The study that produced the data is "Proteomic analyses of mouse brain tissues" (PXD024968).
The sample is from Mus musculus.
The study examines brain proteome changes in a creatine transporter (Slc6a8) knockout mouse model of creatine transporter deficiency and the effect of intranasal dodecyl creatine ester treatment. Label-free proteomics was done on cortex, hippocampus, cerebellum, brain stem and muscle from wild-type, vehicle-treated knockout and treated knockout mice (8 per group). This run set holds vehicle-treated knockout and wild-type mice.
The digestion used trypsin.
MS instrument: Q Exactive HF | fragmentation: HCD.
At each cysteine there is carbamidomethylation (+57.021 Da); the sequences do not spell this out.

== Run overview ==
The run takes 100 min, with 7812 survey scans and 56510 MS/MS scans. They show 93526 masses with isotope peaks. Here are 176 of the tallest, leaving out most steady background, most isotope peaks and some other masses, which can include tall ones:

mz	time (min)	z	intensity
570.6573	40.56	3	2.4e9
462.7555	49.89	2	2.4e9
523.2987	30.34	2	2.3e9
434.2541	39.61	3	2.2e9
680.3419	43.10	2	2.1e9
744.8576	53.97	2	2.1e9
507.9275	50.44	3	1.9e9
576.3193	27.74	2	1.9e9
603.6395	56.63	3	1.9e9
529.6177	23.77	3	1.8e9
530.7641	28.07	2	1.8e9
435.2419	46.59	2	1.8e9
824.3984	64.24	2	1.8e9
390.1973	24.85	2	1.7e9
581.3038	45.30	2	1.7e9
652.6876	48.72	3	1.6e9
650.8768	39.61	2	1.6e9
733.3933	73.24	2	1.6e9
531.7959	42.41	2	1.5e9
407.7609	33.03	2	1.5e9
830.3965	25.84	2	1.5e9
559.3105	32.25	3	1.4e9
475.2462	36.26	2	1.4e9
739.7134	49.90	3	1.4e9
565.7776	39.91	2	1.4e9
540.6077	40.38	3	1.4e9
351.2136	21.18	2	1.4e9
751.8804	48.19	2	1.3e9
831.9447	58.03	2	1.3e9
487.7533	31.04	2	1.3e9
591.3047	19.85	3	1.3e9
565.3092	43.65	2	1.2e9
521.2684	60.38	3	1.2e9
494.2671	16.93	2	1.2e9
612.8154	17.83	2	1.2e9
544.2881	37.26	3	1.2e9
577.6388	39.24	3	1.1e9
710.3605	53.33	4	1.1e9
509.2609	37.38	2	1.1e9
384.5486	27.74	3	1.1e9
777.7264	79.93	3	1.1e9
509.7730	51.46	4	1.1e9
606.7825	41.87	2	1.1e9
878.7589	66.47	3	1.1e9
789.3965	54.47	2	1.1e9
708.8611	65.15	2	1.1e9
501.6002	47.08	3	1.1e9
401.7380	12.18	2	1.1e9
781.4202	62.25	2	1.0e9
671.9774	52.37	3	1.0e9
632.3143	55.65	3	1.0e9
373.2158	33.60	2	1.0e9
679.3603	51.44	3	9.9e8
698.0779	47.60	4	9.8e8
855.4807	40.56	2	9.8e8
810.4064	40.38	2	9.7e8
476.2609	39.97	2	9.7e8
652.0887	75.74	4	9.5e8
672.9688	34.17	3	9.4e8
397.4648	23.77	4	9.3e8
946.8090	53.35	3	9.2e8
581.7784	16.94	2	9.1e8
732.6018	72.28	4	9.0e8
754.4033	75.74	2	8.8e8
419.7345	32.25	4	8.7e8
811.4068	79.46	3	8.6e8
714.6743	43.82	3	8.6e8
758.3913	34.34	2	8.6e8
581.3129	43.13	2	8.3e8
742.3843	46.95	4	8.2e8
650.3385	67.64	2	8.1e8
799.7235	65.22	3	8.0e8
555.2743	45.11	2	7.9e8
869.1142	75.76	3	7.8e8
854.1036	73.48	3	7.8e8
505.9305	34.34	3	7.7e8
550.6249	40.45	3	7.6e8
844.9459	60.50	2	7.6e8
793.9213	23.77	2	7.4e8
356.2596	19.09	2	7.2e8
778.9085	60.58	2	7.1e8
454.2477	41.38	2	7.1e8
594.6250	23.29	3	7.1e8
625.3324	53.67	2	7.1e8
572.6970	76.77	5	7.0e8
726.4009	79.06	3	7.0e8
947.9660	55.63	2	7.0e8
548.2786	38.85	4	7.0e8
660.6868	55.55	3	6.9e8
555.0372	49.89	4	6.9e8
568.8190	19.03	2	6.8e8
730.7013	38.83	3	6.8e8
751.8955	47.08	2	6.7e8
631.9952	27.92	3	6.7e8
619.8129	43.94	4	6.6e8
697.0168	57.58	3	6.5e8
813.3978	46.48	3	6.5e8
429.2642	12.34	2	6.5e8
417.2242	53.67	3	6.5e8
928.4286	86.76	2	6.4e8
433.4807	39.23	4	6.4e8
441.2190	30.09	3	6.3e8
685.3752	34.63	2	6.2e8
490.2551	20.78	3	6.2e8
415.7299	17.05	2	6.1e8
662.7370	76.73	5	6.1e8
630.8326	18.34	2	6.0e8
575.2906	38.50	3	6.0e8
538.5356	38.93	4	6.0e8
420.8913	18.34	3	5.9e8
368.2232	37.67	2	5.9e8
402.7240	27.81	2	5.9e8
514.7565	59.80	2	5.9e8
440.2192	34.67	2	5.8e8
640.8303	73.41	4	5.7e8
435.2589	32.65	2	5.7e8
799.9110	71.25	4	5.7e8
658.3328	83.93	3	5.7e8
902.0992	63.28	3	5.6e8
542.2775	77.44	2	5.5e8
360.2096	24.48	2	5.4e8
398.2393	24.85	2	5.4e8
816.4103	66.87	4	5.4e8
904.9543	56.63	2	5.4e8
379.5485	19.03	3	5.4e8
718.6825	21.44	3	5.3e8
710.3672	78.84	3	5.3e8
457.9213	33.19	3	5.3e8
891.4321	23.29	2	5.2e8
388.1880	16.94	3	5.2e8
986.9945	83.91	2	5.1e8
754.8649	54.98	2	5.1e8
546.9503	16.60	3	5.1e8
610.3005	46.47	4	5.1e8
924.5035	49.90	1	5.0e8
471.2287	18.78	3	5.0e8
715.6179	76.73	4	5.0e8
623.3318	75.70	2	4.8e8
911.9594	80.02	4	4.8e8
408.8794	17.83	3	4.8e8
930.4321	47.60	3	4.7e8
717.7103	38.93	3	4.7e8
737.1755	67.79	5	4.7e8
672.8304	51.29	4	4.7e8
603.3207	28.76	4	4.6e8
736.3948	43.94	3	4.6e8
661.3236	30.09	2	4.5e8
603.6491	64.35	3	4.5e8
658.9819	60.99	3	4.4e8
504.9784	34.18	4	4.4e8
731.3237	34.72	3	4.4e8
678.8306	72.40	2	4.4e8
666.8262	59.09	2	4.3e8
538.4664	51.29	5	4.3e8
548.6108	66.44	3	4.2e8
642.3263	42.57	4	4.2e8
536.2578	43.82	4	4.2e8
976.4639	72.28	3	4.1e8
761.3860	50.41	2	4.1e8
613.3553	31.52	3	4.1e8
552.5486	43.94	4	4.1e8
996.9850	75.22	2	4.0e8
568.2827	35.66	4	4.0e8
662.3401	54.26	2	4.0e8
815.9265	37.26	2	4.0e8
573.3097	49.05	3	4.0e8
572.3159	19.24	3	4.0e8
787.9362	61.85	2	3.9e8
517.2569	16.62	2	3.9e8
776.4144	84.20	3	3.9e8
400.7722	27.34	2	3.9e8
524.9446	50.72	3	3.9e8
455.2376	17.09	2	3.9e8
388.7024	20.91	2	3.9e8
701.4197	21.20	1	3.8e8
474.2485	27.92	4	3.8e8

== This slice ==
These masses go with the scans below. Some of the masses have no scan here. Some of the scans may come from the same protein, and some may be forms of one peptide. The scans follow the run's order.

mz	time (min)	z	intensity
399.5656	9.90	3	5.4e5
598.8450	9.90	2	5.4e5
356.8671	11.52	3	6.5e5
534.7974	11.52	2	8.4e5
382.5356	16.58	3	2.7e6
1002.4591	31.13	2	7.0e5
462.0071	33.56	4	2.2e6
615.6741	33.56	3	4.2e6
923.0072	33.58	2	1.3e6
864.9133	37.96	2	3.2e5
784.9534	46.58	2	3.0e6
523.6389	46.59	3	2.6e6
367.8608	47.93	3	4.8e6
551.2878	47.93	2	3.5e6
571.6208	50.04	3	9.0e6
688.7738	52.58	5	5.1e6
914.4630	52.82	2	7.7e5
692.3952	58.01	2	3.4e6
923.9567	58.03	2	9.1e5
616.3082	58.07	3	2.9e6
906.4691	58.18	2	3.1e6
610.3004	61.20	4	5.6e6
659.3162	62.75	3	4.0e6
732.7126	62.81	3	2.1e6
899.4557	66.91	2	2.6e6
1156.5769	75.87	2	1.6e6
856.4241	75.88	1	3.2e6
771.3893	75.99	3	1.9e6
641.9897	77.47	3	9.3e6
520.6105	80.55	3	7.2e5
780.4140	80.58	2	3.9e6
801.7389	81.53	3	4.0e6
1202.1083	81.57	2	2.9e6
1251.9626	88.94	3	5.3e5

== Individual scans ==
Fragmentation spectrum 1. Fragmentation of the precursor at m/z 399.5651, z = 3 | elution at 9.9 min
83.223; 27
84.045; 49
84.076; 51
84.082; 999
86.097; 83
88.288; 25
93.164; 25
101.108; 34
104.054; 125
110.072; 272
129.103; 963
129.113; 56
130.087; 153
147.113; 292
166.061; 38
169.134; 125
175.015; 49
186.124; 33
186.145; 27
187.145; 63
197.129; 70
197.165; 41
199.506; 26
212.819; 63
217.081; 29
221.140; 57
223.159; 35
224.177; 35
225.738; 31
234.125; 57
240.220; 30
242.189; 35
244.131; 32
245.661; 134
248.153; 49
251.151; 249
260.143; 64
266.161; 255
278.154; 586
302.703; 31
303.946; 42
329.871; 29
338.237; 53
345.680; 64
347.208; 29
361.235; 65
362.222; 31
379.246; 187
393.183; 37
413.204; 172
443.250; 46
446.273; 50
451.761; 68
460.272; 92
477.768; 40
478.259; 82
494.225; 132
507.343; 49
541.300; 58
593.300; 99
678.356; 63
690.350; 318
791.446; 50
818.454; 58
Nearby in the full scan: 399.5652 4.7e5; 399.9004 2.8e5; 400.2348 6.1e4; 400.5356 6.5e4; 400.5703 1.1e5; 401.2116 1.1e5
What it could be:
#1 KLHKPVTDMK (prob. 99%)
From: Nebulin (Neb, A0A571BF58)
Annotation: 84.08 is imm K-NH3, 129.10 is y1-H2O, 278.15 is y2, 690.35 is y6, 147.11 is y1, 110.07 is imm H, 266.16 is int HK, 251.15 is int LH, 379.25 is b3, 413.20 is int PVTD, 130.09 is y1-NH3, 245.66 is b4-NH3^2+, 494.23 is y4, 169.13 is int PV-CO, 104.05 is imm M, 593.30 is y5, 460.27 is b8^2+, 86.10 is imm L/I, 478.26 is y8^2+, 197.13 is int PV, 451.76 is b8-NH3^2+, 361.24 is b3-H2O, 345.68 is y6^2+, 260.14 is y2-H2O, 818.45 is y7, 507.34 is b4, 393.18 is y3, 224.18 is b2-H2O, 242.19 is b2, 101.11 is a1, 302.70 is b5^2+, 362.22 is b3-NH3, 217.08 is int TD

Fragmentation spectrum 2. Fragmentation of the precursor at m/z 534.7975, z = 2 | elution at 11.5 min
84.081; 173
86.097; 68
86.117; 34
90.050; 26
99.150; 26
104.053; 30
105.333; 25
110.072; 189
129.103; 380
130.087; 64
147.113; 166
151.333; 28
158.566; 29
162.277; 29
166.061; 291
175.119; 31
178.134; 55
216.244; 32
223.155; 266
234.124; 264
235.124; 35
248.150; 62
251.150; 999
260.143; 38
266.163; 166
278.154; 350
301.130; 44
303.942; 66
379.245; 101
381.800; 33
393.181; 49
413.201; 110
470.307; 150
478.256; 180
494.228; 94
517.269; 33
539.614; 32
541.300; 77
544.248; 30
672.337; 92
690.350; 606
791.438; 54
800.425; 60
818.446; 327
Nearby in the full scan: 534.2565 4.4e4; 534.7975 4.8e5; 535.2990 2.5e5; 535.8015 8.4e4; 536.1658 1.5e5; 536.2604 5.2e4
Relative to scan 1, the neutral mass is about 128.09 Da lighter. The peaks in common include scan 1's y1, y2, y3, y4, y6, y7 and y8^2+. Shifted by that mass: scan 1's b3 to 251.15 (b2 here), b4 to 379.25 (b3 here).
What it could be:
#1 LHKPVTDMK (prob. 99%)
From: Nebulin (Neb, A0A571BF58)
Annotation: 251.15 is b2, 690.35 is y6, 129.10 is y1-H2O, 278.15 is y2, 818.45 is y7, 223.16 is a2, 110.07 is imm H, 478.26 is y8^2+, 84.08 is imm K-NH3, 147.11 is y1, 266.16 is int HK, 413.20 is int PVTD, 379.25 is b3, 494.23 is y4, 672.34 is y6-H2O, 86.10 is imm L/I, 130.09 is y1-NH3, 791.44 is b7, 393.18 is y3, 260.14 is y2-H2O, 104.05 is imm M, 544.25 is int PVTDM

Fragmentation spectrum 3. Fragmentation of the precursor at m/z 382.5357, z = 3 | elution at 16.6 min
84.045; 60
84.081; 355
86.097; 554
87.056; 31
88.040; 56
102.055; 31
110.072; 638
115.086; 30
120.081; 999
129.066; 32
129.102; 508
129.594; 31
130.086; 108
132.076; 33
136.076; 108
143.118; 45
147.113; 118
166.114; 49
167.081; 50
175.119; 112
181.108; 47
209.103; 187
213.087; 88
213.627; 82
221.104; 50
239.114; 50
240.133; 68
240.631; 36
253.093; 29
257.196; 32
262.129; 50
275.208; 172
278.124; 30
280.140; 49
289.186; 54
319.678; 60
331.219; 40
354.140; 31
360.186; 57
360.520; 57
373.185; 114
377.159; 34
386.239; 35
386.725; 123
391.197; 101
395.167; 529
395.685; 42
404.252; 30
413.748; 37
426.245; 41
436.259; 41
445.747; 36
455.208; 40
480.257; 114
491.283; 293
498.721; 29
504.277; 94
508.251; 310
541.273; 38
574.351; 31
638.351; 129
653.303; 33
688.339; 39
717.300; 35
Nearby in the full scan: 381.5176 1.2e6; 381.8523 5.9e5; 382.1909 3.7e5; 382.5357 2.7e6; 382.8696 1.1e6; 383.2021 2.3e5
What it could be:
#1 HAADIFSEKK (prob. 99%)
From: Nebulin (Neb, A0A571BF58)
Annotation: 120.08 is imm F, 110.07 is imm H, 86.10 is imm L/I, 395.17 is b4, 129.10 is y1-H2O, 84.08 is imm K-NH3, 508.25 is b5, 491.28 is y4, 209.10 is b2, 275.21 is y2, 638.35 is y5, 147.11 is y1, 480.26 is a5, 130.09 is y1-NH3, 84.05 is imm E-H2O, 319.68 is y5^2+, 88.04 is imm D, 262.13 is b3-H2O, 280.14 is b3, 181.11 is a2, 386.24 is y3-H2O, 377.16 is b4-H2O, 257.20 is y2-H2O, 102.06 is imm E, 129.59 is y2-NH3^2+, 404.25 is y3

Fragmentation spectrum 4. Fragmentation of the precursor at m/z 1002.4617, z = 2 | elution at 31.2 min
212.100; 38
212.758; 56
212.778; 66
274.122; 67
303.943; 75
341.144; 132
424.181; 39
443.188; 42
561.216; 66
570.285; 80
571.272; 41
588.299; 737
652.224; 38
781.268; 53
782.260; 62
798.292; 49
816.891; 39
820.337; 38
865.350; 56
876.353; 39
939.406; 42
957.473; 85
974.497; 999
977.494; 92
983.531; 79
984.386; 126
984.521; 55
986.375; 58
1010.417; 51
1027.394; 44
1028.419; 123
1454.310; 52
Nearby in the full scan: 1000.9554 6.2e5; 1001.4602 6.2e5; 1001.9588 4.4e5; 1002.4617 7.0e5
What it could be: no reliable match

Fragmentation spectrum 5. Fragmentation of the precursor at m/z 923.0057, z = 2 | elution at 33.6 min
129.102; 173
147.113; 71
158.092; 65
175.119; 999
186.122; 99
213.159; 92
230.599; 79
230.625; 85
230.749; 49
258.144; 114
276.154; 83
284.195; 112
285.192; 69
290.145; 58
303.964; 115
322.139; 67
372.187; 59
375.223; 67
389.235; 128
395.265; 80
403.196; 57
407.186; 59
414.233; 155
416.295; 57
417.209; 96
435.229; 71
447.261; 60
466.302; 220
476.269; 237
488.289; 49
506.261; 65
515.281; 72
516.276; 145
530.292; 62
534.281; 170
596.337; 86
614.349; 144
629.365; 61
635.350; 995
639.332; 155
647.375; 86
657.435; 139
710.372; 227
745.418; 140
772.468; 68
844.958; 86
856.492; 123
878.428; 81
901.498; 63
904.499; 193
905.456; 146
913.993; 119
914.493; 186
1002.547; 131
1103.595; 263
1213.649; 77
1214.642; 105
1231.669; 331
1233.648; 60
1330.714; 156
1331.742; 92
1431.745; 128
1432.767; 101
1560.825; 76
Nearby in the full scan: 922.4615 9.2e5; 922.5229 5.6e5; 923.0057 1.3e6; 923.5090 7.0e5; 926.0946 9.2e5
What it could be:
#1 VGKETVQTTEDQILKR (prob. 99%)
From: Vinculin (Vcl, Q64727)
Annotation: 175.12 is y1, 1231.67 is y10, 1103.60 is y9, 914.49 is p-NH3^2+, 129.10 is a2, 1330.71 is y11, 414.23 is b4, 614.35 is b6, 657.44 is y5, 1002.55 is y8, 1431.75 is y12, 913.99 is p-H2O^2+, 258.14 is int KE, 1214.64 is y10-NH3, 186.12 is int GK, 844.96 is y14^2+, 596.34 is b6-H2O, 1213.65 is y10-H2O, 1560.83 is y13, 515.28 is b5, 285.19 is b3, 772.47 is y6, 158.09 is y1-NH3, 901.50 is y7, 416.30 is y3

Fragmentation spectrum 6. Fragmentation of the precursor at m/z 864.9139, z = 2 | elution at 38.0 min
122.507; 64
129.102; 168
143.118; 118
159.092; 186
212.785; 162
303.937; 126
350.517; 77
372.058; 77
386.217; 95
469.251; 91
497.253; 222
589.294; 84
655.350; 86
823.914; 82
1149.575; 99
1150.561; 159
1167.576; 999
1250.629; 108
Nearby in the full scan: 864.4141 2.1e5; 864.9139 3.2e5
What it could be:
#1 GIGWM[+15.9949]PNDSVSVNHAK with an M+1 precursor (prob. 50%)
#2 GIGW[+15.9949]MPNDSVSVNHAK with an M+1 precursor (prob. 10%)
Localization is not certain.
From: Nebulin (Neb, A0A571BF58), if the peptide is right
Annotation (top candidate): 1167.58 is y11, 497.25 is b5-CH4SO, 159.09 is imm W, 129.10 is y1-H2O, 1150.56 is y11-NH3, 143.12 is a2, 1149.58 is y11-H2O, 469.25 is y4, 655.35 is y6

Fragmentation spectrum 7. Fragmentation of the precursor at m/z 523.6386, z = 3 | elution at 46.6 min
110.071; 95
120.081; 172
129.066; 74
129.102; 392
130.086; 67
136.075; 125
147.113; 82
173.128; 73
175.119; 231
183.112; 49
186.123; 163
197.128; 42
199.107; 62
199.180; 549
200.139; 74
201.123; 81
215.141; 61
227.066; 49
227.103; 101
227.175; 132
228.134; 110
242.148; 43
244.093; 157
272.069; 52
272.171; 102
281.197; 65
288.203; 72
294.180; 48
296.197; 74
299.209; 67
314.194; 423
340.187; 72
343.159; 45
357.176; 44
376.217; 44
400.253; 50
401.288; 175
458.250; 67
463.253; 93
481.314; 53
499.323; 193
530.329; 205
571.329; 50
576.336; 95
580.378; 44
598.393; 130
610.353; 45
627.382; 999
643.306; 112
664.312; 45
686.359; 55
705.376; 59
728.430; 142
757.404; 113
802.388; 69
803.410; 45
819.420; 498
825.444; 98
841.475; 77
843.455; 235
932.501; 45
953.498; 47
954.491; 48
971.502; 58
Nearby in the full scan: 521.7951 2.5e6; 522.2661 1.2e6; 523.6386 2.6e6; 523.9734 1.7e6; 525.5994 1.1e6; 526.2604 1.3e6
What it could be:
#1 GKITVVQDTPEILR (prob. 99%)
From: Nebulin (Neb, A0A571BF58)
Annotation: 627.38 is y5, 199.18 is int IL-CO, 314.19 is y5^2+, 843.46 is y7, 175.12 is y1, 530.33 is y4, 499.32 is b5, 401.29 is y3, 186.12 is b2, 244.09 is int QD, 728.43 is y6, 227.18 is int IL, 598.39 is b6, 228.13 is int VQ, 227.10 is int PE, 825.44 is y7-H2O, 463.25 is b9-NH3^2+, 201.12 is int TV, 841.48 is b8, 200.14 is int VQ-CO, 173.13 is int TV-CO, 340.19 is int PEI, 288.20 is y2, 299.21 is b3, 281.20 is b3-H2O, 199.11 is int TP, 215.14 is int IT, 481.31 is b5-H2O, 400.25 is b4, 183.11 is int TV-H2O, 954.49 is y8-NH3, 953.50 is y8-H2O, 343.16 is int VQD, 610.35 is y5-NH3, 580.38 is b6-H2O, 197.13 is int IT-H2O

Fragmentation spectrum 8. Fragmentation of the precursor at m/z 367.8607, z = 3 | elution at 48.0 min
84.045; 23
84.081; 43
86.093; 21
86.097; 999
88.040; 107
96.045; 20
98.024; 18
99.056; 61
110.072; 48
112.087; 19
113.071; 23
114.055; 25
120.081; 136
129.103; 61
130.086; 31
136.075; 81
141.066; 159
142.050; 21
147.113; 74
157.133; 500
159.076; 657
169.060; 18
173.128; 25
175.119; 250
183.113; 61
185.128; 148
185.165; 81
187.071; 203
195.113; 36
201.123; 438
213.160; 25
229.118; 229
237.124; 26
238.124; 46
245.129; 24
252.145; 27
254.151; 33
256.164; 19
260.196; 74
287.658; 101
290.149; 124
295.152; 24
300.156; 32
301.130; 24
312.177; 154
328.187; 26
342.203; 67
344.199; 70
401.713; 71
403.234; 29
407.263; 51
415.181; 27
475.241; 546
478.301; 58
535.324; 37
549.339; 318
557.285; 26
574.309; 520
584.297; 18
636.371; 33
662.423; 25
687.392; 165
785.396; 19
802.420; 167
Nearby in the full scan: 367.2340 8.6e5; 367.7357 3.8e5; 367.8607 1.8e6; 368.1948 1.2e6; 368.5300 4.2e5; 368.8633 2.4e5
What it could be:
#1 DALDIVYHR (prob. 99%)
From: Nebulin (Neb, A0A571BF58)
Annotation: 86.10 is imm L/I, 159.08 is a2, 475.24 is y3, 574.31 is y4, 157.13 is int AL-CO, 201.12 is int LD-CO, 175.12 is y1, 229.12 is int LD, 187.07 is b2, 802.42 is y6, 687.39 is y5, 312.18 is y2, 185.13 is int AL, 88.04 is a1, 287.66 is y4^2+, 136.08 is imm Y, 185.17 is int IV-CO, 401.71 is y6^2+, 344.20 is y5^2+, 342.20 is int LDI, 110.07 is imm H, 238.12 is y3^2+, 300.16 is b3, 415.18 is b4, 328.19 is int DIV, 557.29 is y4-NH3, 213.16 is int IV, 301.13 is int YH, 295.15 is y2-NH3, 112.09 is imm R-NH3, 785.40 is y6-NH3, 169.06 is b2-H2O

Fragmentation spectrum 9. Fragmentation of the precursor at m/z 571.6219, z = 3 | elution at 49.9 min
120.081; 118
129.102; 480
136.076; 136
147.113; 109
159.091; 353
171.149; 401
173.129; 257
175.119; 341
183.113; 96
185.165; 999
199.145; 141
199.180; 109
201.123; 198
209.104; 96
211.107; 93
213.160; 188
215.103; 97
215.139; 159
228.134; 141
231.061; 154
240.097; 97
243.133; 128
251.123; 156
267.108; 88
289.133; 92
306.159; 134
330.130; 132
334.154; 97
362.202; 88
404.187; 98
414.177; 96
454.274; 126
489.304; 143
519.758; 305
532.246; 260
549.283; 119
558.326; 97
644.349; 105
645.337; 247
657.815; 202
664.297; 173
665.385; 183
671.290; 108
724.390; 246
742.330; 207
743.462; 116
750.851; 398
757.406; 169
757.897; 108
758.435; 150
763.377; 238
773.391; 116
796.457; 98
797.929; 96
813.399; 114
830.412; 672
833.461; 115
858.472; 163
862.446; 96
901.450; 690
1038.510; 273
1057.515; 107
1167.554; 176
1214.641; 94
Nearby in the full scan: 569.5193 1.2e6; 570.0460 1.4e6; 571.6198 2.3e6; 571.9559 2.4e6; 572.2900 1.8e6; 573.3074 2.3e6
What it could be:
#1 LVWFEHAGQIQNDR (prob. 99%)
From: Nebulin (Neb, A0A571BF58)
Annotation: 185.17 is a2, 901.45 is y8, 830.41 is y7, 750.85 is y12^2+, 159.09 is imm W, 175.12 is y1, 519.76 is y9^2+, 1038.51 is y9, 532.25 is y4, 645.34 is y5, 742.33 is y12-NH3^2+, 657.82 is y11^2+, 213.16 is b2, 1167.55 is y10, 306.16 is int WF-CO, 120.08 is imm F, 773.39 is y6, 404.19 is y3, 334.15 is int WF, 209.10 is int HA, 414.18 is int FEH, 267.11 is int EH

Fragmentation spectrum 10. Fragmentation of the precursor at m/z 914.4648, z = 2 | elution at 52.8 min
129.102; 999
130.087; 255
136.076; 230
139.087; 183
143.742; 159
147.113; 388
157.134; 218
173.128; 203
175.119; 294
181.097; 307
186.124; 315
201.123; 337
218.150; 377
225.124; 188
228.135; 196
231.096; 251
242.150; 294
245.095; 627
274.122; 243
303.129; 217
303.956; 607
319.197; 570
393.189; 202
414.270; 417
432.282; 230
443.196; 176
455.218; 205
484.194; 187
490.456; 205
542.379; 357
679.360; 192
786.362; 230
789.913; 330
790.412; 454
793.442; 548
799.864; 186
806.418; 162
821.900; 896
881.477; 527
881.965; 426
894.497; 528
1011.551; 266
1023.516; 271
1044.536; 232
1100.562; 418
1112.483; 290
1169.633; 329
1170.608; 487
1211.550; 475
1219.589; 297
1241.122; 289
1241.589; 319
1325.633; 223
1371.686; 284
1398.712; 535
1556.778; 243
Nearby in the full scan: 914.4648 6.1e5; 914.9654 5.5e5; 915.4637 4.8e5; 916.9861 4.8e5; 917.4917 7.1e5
What it could be:
#1 GKPM[+15.9949]LDFETPTYITAK (prob. 99%)
From: Nebulin (Neb, A0A571BF58)
Annotation: 129.10 is y1-H2O, 821.90 is y14^2+, 319.20 is y3, 793.44 is y7, 1398.71 is y12, 894.50 is y8, 1170.61 is y10, 414.27 is y4-H2O, 147.11 is y1, 218.15 is y2, 201.12 is y2-NH3, 186.12 is b2, 130.09 is y1-NH3, 432.28 is y4, 136.08 is imm Y, 679.36 is y6-NH3

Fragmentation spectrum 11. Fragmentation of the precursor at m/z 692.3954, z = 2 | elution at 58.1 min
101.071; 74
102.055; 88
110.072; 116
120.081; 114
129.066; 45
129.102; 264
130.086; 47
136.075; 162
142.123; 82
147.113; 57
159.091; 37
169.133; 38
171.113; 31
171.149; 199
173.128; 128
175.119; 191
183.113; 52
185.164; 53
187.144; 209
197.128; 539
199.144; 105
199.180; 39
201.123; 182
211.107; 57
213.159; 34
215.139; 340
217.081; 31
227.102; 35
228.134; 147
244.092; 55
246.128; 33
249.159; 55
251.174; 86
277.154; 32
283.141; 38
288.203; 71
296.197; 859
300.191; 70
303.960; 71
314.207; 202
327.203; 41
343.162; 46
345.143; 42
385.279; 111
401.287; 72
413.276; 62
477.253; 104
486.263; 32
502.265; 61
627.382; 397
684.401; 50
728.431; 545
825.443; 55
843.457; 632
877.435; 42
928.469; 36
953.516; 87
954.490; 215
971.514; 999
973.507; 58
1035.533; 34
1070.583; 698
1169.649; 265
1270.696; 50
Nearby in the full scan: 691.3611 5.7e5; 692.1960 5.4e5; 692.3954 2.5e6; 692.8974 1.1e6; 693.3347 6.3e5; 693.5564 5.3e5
Against scan 7, this peptide measures about 185.12 Da lighter. Recurring here: that scan's y1, y2, y3, y5, y6 and y7. Moved by the same mass: that scan's b4 to 215.14 (b2 here), b5 to 314.21 (b3 here), b6 to 413.28 (b4 here).
What it could be:
#1 ITVVQDTPEILR (prob. 99%)
From: Nebulin (Neb, A0A571BF58)
Annotation: 971.51 is y8, 296.20 is b3-H2O, 1070.58 is y9, 843.46 is y7, 728.43 is y6, 197.13 is b2-H2O, 627.38 is y5, 215.14 is b2, 1169.65 is y10, 954.49 is y8-NH3, 187.14 is a2, 314.21 is b3, 171.15 is int VV-CO, 175.12 is y1, 201.12 is int TV, 228.13 is int VQ, 173.13 is int TV-CO, 385.28 is a4, 199.14 is int VV, 477.25 is y8-H2O^2+, 102.06 is imm E, 101.07 is imm Q, 401.29 is y3, 288.20 is y2, 300.19 is int TVV, 413.28 is b4, 244.09 is int QD, 825.44 is y7-H2O, 183.11 is int TV-H2O, 1270.70 is y11, 343.16 is int VQD, 345.14 is int QDT, 327.20 is int VVQ, 227.10 is int PE, 486.26 is y8^2+, 217.08 is int DT

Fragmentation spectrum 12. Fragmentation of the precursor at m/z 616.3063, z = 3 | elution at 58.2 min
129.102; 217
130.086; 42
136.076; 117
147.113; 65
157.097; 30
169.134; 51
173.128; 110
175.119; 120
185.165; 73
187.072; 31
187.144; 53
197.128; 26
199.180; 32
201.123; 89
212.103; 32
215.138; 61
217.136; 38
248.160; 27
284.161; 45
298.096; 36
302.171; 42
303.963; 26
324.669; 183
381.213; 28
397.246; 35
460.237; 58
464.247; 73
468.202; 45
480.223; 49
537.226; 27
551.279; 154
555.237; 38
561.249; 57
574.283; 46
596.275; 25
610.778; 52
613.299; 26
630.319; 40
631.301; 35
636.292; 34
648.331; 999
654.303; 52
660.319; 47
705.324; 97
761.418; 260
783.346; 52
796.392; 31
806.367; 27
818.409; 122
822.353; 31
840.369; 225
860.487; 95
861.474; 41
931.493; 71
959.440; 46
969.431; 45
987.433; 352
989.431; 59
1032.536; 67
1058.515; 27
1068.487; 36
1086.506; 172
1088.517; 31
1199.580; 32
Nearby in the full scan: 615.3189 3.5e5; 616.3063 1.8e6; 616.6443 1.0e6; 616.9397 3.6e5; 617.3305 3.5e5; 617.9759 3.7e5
What it could be:
#1 CHGLSVEGFVLPSSTTR (prob. 99%)
From: Phosphorylase b kinase regulatory subunit alpha, skeletal muscle isoform (Phka1, P18826)
Annotation: 648.33 is y6, 987.43 is b9, 761.42 is y7, 840.37 is b8, 324.67 is y6^2+, 1086.51 is b10, 551.28 is y5, 175.12 is y1, 173.13 is int LS-CO, 860.49 is y8, 201.12 is int LS, 464.25 is y4, 783.35 is b7, 654.30 is b6, 959.44 is a9, 969.43 is b9-H2O, 468.20 is b4, 630.32 is y6-H2O, 555.24 is b5, 1068.49 is b10-H2O, 298.10 is b2, 397.25 is int VLPS, 631.30 is y6-NH3, 636.29 is b6-H2O, 1199.58 is b11, 187.07 is int EG, 822.35 is b8-H2O, 381.21 is y7^2+, 1058.52 is a10, 537.23 is b5-H2O

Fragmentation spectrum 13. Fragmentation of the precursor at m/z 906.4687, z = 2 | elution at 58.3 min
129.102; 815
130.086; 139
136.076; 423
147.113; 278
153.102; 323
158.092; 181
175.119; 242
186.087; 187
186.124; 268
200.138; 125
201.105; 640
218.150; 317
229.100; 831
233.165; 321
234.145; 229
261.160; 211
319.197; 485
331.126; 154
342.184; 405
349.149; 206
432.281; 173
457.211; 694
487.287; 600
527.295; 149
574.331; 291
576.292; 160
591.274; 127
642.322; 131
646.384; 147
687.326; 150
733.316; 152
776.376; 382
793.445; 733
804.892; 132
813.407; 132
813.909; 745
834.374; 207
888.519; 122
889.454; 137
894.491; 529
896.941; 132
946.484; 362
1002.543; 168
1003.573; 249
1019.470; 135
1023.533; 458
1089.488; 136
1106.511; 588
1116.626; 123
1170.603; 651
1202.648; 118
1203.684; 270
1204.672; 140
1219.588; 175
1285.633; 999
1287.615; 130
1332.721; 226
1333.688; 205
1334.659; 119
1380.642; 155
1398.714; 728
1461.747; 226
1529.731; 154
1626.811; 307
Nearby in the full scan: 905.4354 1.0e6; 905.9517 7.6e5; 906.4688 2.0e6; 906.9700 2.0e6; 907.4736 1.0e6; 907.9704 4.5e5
Against scan 10, the neutral mass is about 15.99 Da lighter. Shared peaks include scan 10's y1, y2, y3, y4, y7, y8, y10 and y12. Shifted by that mass, divided by the ion's charge: scan 10's y14^2+ to 813.91.
What it could be:
#1 GKPMLDFETPTYITAK (prob. 99%)
From: Nebulin (Neb, A0A571BF58)
Annotation: 1285.63 is y11, 229.10 is int PM, 129.10 is y1-H2O, 813.91 is y14^2+, 793.45 is y7, 1398.71 is y12, 457.21 is int PMLD, 1170.60 is y10, 201.11 is int PM-CO, 894.49 is y8, 319.20 is y3, 1023.53 is y9, 136.08 is imm Y, 342.18 is int PML, 218.15 is y2, 1626.81 is y14, 147.11 is y1, 186.12 is b2, 432.28 is y4, 1380.64 is b12, 1529.73 is y13, 733.32 is int PMLDFE, 527.30 is b5, 130.09 is y1-NH3, 1019.47 is b9, 804.89 is y14-H2O^2+, 642.32 is b6, 200.14 is y2-H2O
Another precursor seems to contribute: IFSENICGLSDSPGVSK [z=2] - 234.15 is y2, 261.16 is b2, 487.29 is y5, 591.27 is b5, 776.38 is y8, 946.48 is y10, 1106.51 is y11

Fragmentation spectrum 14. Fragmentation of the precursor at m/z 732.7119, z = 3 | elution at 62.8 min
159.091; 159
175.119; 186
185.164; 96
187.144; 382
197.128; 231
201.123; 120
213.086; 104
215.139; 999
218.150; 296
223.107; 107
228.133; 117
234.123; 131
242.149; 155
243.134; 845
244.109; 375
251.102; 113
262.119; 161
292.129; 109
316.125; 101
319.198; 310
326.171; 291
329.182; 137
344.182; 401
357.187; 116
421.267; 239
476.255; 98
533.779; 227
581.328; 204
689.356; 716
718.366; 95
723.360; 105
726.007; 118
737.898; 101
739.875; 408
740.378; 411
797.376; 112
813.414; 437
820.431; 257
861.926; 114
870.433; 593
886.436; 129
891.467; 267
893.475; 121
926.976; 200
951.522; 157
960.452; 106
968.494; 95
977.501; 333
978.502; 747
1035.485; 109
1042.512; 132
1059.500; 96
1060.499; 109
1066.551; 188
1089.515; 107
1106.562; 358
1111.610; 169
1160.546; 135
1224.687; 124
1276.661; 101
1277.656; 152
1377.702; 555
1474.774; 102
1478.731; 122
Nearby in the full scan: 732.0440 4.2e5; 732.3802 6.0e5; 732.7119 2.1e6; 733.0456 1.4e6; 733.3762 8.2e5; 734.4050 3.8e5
What it could be:
#1 IETLNFTPVDDRVDYVTAK (prob. 99%)
From: Nebulin (Neb, A0A571BF58)
Annotation: 215.14 is a2, 243.13 is b2, 689.36 is y12^2+, 870.43 is y15^2+, 1377.70 is y12, 813.41 is y14^2+, 740.38 is y13^2+ 13C, 739.88 is y13^2+, 344.18 is b3, 977.50 is y17^2+, 319.20 is y3, 218.15 is y2, 326.17 is b3-H2O, 197.13 is int PV, 533.78 is y9^2+, 581.33 is y5, 926.98 is y16^2+, 1066.55 is y9, 262.12 is int NF, 951.52 is y8, 329.18 is int TLN, 234.12 is int NF-CO, 201.12 is y2-NH3, 228.13 is int LN, 861.93 is y15-NH3^2+, 968.49 is y17-H2O^2+

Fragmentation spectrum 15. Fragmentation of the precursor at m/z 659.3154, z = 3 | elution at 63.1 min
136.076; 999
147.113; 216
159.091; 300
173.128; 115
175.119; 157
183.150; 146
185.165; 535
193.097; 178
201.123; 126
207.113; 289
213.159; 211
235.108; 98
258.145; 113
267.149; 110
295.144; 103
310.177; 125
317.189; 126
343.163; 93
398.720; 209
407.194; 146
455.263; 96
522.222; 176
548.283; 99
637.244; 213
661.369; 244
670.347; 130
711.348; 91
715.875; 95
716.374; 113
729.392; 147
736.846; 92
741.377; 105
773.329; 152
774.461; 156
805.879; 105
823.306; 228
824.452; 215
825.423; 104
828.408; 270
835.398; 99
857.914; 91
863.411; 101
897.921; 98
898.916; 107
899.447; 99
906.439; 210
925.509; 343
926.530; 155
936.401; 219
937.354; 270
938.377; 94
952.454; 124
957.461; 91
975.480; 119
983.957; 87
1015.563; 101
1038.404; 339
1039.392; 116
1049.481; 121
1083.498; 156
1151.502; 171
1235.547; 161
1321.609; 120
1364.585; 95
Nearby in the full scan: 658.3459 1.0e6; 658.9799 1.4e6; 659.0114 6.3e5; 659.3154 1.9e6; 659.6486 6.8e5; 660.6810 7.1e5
What it could be:
#1 LSTYSDGGAFFSATSTAYK with an M+2 precursor (prob. 90%)
From: Nebulin (Neb, A0A571BF58)
Annotation: 136.08 is imm Y, 828.41 is y8, 147.11 is y1, 407.19 is int FSAT, 670.35 is y6, 201.12 is b2, 310.18 is y2, 975.48 is y9, 173.13 is a2, 741.38 is y7, 957.46 is y9-H2O

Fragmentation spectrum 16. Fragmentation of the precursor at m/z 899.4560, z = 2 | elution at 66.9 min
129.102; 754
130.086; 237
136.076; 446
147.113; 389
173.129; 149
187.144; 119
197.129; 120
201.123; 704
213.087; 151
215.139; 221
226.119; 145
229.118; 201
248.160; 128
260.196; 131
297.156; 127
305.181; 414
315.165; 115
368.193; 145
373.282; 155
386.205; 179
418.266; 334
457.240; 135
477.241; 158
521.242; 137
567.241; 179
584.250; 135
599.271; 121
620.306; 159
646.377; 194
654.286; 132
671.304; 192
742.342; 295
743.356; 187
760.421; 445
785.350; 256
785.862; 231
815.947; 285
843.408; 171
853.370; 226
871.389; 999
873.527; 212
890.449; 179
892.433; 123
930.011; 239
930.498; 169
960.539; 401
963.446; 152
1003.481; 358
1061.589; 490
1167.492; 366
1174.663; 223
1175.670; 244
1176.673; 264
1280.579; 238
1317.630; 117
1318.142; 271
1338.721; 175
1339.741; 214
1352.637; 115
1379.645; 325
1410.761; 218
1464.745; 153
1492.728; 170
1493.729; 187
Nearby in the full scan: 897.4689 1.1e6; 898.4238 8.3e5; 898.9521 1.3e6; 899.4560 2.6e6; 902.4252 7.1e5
What it could be:
#1 MRQESFLCDLVIGTK with an M+1 precursor (prob. 99%)
From: Kelch-like protein 31 (Klhl31, Q8BWA5)
Annotation: 129.10 is y1-H2O, 305.18 is y3, 147.11 is y1, 1167.49 is b9, 418.27 is y4, 1379.65 is b11, 1280.58 is b10, 130.09 is y1-NH3, 1493.73 is b12 13C, 890.45 is p-NH3^2+, 1492.73 is b12, 584.25 is b9^2+, 248.16 is y2, 892.43 is b7

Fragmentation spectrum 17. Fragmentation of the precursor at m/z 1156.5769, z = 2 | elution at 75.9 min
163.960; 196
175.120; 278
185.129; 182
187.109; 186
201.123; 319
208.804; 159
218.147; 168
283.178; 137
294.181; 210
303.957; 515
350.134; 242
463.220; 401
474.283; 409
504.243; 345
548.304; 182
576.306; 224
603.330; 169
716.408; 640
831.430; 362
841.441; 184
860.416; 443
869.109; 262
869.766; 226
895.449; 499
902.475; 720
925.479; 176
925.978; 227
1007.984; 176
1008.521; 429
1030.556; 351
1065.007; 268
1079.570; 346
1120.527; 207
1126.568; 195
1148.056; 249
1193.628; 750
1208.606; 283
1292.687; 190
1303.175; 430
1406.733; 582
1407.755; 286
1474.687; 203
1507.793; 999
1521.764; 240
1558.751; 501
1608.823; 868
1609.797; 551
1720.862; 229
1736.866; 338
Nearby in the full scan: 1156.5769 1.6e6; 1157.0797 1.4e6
What it could be:
#1 IAYDLQSDNVYKADLEWLR (prob. 99%)
From: Nebulin (Neb, A0A571BF58)
Annotation: 1608.82 is y13, 1193.63 is y9, 902.48 is y7, 716.41 is y5, 1406.73 is y11, 860.42 is y14-NH3^2+, 474.28 is y3, 463.22 is b4, 831.43 is y6, 1030.56 is y8, 1736.87 is y14, 175.12 is y1, 1148.06 is p-NH3^2+, 350.13 is int AYD, 1521.76 is y12, 925.98 is y15^2+ 13C, 576.31 is b5, 1292.69 is y10, 185.13 is b2, 925.48 is y15^2+, 603.33 is y4

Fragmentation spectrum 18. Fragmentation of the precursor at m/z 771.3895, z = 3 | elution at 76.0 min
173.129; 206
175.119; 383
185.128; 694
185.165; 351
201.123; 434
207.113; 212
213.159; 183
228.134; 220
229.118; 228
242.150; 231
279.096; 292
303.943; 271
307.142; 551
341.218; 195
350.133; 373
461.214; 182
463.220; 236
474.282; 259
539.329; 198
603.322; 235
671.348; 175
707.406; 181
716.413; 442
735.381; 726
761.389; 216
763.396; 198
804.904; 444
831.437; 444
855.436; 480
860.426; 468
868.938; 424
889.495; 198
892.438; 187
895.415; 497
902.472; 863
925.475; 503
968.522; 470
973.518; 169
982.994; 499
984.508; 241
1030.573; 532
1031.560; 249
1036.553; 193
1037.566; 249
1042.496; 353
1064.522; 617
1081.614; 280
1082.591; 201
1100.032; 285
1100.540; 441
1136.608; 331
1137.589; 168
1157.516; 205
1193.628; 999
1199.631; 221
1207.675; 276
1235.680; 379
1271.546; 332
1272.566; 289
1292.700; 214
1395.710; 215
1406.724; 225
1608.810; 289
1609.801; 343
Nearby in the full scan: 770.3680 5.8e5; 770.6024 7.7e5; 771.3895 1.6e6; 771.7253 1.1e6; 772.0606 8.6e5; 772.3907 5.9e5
Same neutral mass as scan 17, at another charge and at about the same time. Shared peaks include scan 17's y6, y7, y8, y9, y10, y11, y13 and y15^2+.
What it could be:
#1 IAYDLQSDNVYKADLEWLR (prob. 99%)
From: Nebulin (Neb, A0A571BF58)
Annotation: 1193.63 is y9, 902.47 is y7, 185.13 is b2, 1064.52 is y17^2+, 1030.57 is y8, 925.48 is y15^2+, 982.99 is y16^2+, 855.44 is b15^2+, 860.43 is y14-NH3^2+, 804.90 is y13^2+, 831.44 is y6, 716.41 is y5, 1100.54 is y18^2+ 13C, 201.12 is int DL-CO, 868.94 is y14^2+, 175.12 is y1, 350.13 is int AYD, 1609.80 is y13 13C, 279.10 is int YD, 1608.81 is y13, 1100.03 is y18^2+, 474.28 is y3, 463.22 is b4, 603.32 is y4, 242.15 is int LQ, 229.12 is int DL, 1406.72 is y11, 761.39 is y12^2+, 1292.70 is y10

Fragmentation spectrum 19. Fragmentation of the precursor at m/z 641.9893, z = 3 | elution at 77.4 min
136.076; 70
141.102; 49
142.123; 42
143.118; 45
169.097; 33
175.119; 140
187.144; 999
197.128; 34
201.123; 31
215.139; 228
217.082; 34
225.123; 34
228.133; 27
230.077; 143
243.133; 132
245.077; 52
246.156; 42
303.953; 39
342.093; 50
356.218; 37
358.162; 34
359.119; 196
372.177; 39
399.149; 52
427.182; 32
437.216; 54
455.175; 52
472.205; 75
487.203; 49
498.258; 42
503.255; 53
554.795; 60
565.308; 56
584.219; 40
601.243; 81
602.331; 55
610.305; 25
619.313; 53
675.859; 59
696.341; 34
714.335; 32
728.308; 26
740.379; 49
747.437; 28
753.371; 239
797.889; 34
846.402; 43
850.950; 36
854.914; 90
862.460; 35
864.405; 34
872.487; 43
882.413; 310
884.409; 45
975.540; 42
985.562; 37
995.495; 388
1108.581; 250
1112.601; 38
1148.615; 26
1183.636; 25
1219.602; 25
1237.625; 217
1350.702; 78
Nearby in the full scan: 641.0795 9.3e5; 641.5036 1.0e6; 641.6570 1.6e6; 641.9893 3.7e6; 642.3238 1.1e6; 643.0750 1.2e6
What it could be:
#1 TLNDELEIIEGMKFDR with an M+1 precursor (prob. 90%)
From: 60 kDa heat shock protein, mitochondrial (Hspd1, P63038)
Annotation: 187.14 is a2, 995.50 is y8, 882.41 is y7, 1108.58 is y9, 753.37 is y6, 215.14 is b2, 1237.63 is y10, 359.12 is int NDE, 230.08 is int ND, 175.12 is y1, 243.13 is int EL, 854.91 is y14^2+, 1350.70 is y11, 472.21 is int LNDE, 554.80 is y9^2+, 675.86 is y11^2+, 565.31 is y4, 437.22 is y3, 619.31 is y10^2+, 245.08 is int DE, 740.38 is y12^2+, 487.20 is int DELE, 846.40 is y14-NH3^2+, 498.26 is y8^2+, 372.18 is int ELE, 356.22 is int LEI, 797.89 is y13^2+, 197.13 is b2-H2O, 225.12 is int EL-H2O, 217.08 is int DE-CO, 358.16 is int DEL, 864.41 is y7-H2O, 427.18 is b4-NH3, 228.13 is int LN, 1219.60 is y10-H2O, 610.31 is y10-H2O^2+

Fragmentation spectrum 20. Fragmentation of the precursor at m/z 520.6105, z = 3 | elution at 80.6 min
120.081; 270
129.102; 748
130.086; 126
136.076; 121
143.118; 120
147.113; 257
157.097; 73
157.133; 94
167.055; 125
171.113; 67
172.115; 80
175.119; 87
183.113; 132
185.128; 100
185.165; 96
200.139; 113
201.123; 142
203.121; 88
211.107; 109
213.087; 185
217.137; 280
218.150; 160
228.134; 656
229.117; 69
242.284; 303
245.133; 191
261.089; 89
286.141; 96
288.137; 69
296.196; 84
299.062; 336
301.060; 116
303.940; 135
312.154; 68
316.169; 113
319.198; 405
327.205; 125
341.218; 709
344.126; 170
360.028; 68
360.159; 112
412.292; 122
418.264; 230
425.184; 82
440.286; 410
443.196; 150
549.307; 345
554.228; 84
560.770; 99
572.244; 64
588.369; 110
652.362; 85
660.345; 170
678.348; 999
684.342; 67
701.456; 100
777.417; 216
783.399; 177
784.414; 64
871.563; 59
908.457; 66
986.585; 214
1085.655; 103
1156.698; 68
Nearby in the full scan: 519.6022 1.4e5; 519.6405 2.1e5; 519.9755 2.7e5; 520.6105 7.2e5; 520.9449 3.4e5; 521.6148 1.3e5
What it could be:
#1 INIVPDMVEMVTAK (prob. 99%)
From: Nebulin (Neb, A0A571BF58)
Annotation: 678.35 is y6, 129.10 is y1-H2O, 341.22 is b3, 228.13 is b2, 440.29 is b4, 319.20 is y3, 549.31 is y5, 147.11 is y1, 418.26 is y4, 777.42 is y7, 213.09 is int PD, 783.40 is b7, 344.13 is int PDM, 218.15 is y2, 443.20 is int VPDM, 201.12 is y2-NH3, 130.09 is y1-NH3, 327.21 is int NIV, 412.29 is a4, 200.14 is a2, 360.16 is int MVE, 211.11 is b2-NH3, 560.77 is y10^2+, 261.09 is int EM, 652.36 is b6, 229.12 is int VE, 312.15 is int VPD, 908.46 is y8

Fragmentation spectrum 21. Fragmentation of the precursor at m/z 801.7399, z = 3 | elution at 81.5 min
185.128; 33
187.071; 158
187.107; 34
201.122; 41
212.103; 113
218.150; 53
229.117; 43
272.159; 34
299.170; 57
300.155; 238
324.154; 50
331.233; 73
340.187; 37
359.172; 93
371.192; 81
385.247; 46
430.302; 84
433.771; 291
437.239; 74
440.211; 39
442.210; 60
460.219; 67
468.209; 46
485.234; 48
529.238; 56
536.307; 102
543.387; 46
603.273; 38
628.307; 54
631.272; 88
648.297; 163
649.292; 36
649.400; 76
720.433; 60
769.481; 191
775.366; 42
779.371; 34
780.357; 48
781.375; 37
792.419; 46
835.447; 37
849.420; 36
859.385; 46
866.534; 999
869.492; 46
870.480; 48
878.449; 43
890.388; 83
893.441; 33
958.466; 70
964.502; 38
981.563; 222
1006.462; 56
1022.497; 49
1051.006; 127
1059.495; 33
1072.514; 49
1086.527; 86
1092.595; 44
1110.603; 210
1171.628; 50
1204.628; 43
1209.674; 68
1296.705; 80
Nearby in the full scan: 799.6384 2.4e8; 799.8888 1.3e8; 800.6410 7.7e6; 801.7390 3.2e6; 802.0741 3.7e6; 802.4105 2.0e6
What it could be:
#1 DALANYPNFTSVEDPPEIVLAK (prob. 99%)
From: Nebulin (Neb, A0A571BF58)
Annotation: 866.53 is y8, 433.77 is y8^2+, 300.16 is b3, 981.56 is y9, 1110.60 is y10, 769.48 is y7, 648.30 is b6, 187.07 is b2, 212.10 is int PN, 536.31 is int PPEIV, 359.17 is int PNF, 631.27 is b6-NH3, 430.30 is y4, 371.19 is b4, 1296.71 is y12, 437.24 is int PPEI, 331.23 is y3, 1209.67 is y11, 460.22 is int PNFT, 299.17 is int LAN, 1006.46 is b9, 218.15 is y2, 324.15 is int PPE, 485.23 is b5, 543.39 is y5, 385.25 is y7^2+, 468.21 is b5-NH3, 1092.60 is y10-H2O, 229.12 is int VE, 201.12 is y2-NH3, 340.19 is int PEI, 272.16 is a3, 187.11 is int SV, 185.13 is int AL

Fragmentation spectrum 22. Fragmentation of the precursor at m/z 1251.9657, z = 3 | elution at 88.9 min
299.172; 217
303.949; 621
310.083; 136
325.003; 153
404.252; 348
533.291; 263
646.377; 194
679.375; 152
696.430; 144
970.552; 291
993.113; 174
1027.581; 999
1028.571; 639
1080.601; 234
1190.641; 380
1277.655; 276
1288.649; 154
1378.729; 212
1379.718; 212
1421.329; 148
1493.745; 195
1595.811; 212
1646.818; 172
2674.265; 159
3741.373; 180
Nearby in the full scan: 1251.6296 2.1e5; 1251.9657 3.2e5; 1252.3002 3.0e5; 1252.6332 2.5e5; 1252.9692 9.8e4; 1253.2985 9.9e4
What it could be:
#1 LNALN[+0.9840]GLLEGSNSLSCVSSELTDTSYGPNLLEGLSK (prob. 50%)
#2 LNALNGLLEGSNSLSCVSSELTDTSYGPNLLEGLSK with an M+1 precursor (prob. 35%)
#3 LNALNGLLEGSN[+0.9840]SLSCVSSELTDTSYGPNLLEGLSK (prob. 5%)
A deamidated peptide is hard to tell from a heavier isotope of the unmodified one.
From: Kelch-like protein 31 (Klhl31, Q8BWA5)
Annotation (top candidate): 1027.58 is y10, 1190.64 is y11, 404.25 is y4, 970.55 is y9, 1277.66 is y12, 533.29 is y5, 299.17 is b3, 1379.72 is b14-H2O, 1378.73 is y13, 1493.75 is y14, 646.38 is y6, 679.38 is b7-H2O

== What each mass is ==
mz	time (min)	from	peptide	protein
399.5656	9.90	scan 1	KLHKPVTDMK	Neb
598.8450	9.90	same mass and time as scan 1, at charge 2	KLHKPVTDMK	Neb
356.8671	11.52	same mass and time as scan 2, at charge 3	LHKPVTDMK	Neb
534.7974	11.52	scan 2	LHKPVTDMK	Neb
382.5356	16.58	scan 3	HAADIFSEKK	Neb
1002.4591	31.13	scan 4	unknown	-
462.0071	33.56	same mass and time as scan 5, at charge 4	VGKETVQTTEDQILKR	Vcl
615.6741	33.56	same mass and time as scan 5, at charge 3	VGKETVQTTEDQILKR	Vcl
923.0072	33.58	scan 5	VGKETVQTTEDQILKR	Vcl
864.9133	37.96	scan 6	GIGWM[+15.9949]PNDSVSVNHAK with an M+1 precursor (only a guess)	Neb, if the peptide is right
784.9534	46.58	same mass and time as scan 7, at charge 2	GKITVVQDTPEILR	Neb
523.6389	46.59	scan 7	GKITVVQDTPEILR	Neb
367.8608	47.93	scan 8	DALDIVYHR	Neb
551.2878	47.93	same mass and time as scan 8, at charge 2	DALDIVYHR	Neb
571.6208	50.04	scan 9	LVWFEHAGQIQNDR	Neb
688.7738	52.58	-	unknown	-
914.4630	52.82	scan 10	GKPM[+15.9949]LDFETPTYITAK	Neb
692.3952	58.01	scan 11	ITVVQDTPEILR	Neb
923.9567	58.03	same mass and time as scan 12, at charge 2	CHGLSVEGFVLPSSTTR	Phka1
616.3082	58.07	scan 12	CHGLSVEGFVLPSSTTR	Phka1
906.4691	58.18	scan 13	GKPMLDFETPTYITAK	Neb
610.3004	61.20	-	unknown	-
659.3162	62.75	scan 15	LSTYSDGGAFFSATSTAYK with an M+2 precursor	Neb
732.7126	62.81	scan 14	IETLNFTPVDDRVDYVTAK	Neb
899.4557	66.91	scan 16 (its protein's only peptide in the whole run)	MRQESFLCDLVIGTK with an M+1 precursor	Klhl31 (rests on one peptide)
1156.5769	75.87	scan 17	IAYDLQSDNVYKADLEWLR	Neb
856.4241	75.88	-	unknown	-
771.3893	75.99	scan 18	IAYDLQSDNVYKADLEWLR	Neb
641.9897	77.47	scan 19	TLNDELEIIEGMKFDR with an M+1 precursor	Hspd1
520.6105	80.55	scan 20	INIVPDMVEMVTAK	Neb
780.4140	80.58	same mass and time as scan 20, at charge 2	INIVPDMVEMVTAK	Neb
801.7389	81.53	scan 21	DALANYPNFTSVEDPPEIVLAK	Neb
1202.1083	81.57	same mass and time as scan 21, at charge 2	DALANYPNFTSVEDPPEIVLAK	Neb
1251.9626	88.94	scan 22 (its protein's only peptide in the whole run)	LNALN[+0.9840]GLLEGSNSLSCVSSELTDTSYGPNLLEGLSK (uncertain)	Klhl31 (rests on one peptide)

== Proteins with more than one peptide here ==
- Scans 1, 2, 3, 7, 8, 9, 10, 11, 13, 14, 15, 17, 18, 20 and 21: 13 peptides of Nebulin (Neb, A0A571BF58). These scans cover residues 4861-4870, 4875-4893, 4997-5010, 5068-5086, 5116-5137, 5513-5526, 6006-6014, 6597-6606, 6670-6685, 6887-6900 and 7415-7433 of its 7523 residues. Scan 6 may belong here too.
- Scans 16 and 22: 2 peptides of Kelch-like protein 31 (Klhl31, Q8BWA5). These scans cover residues 30-80 of its 634 residues.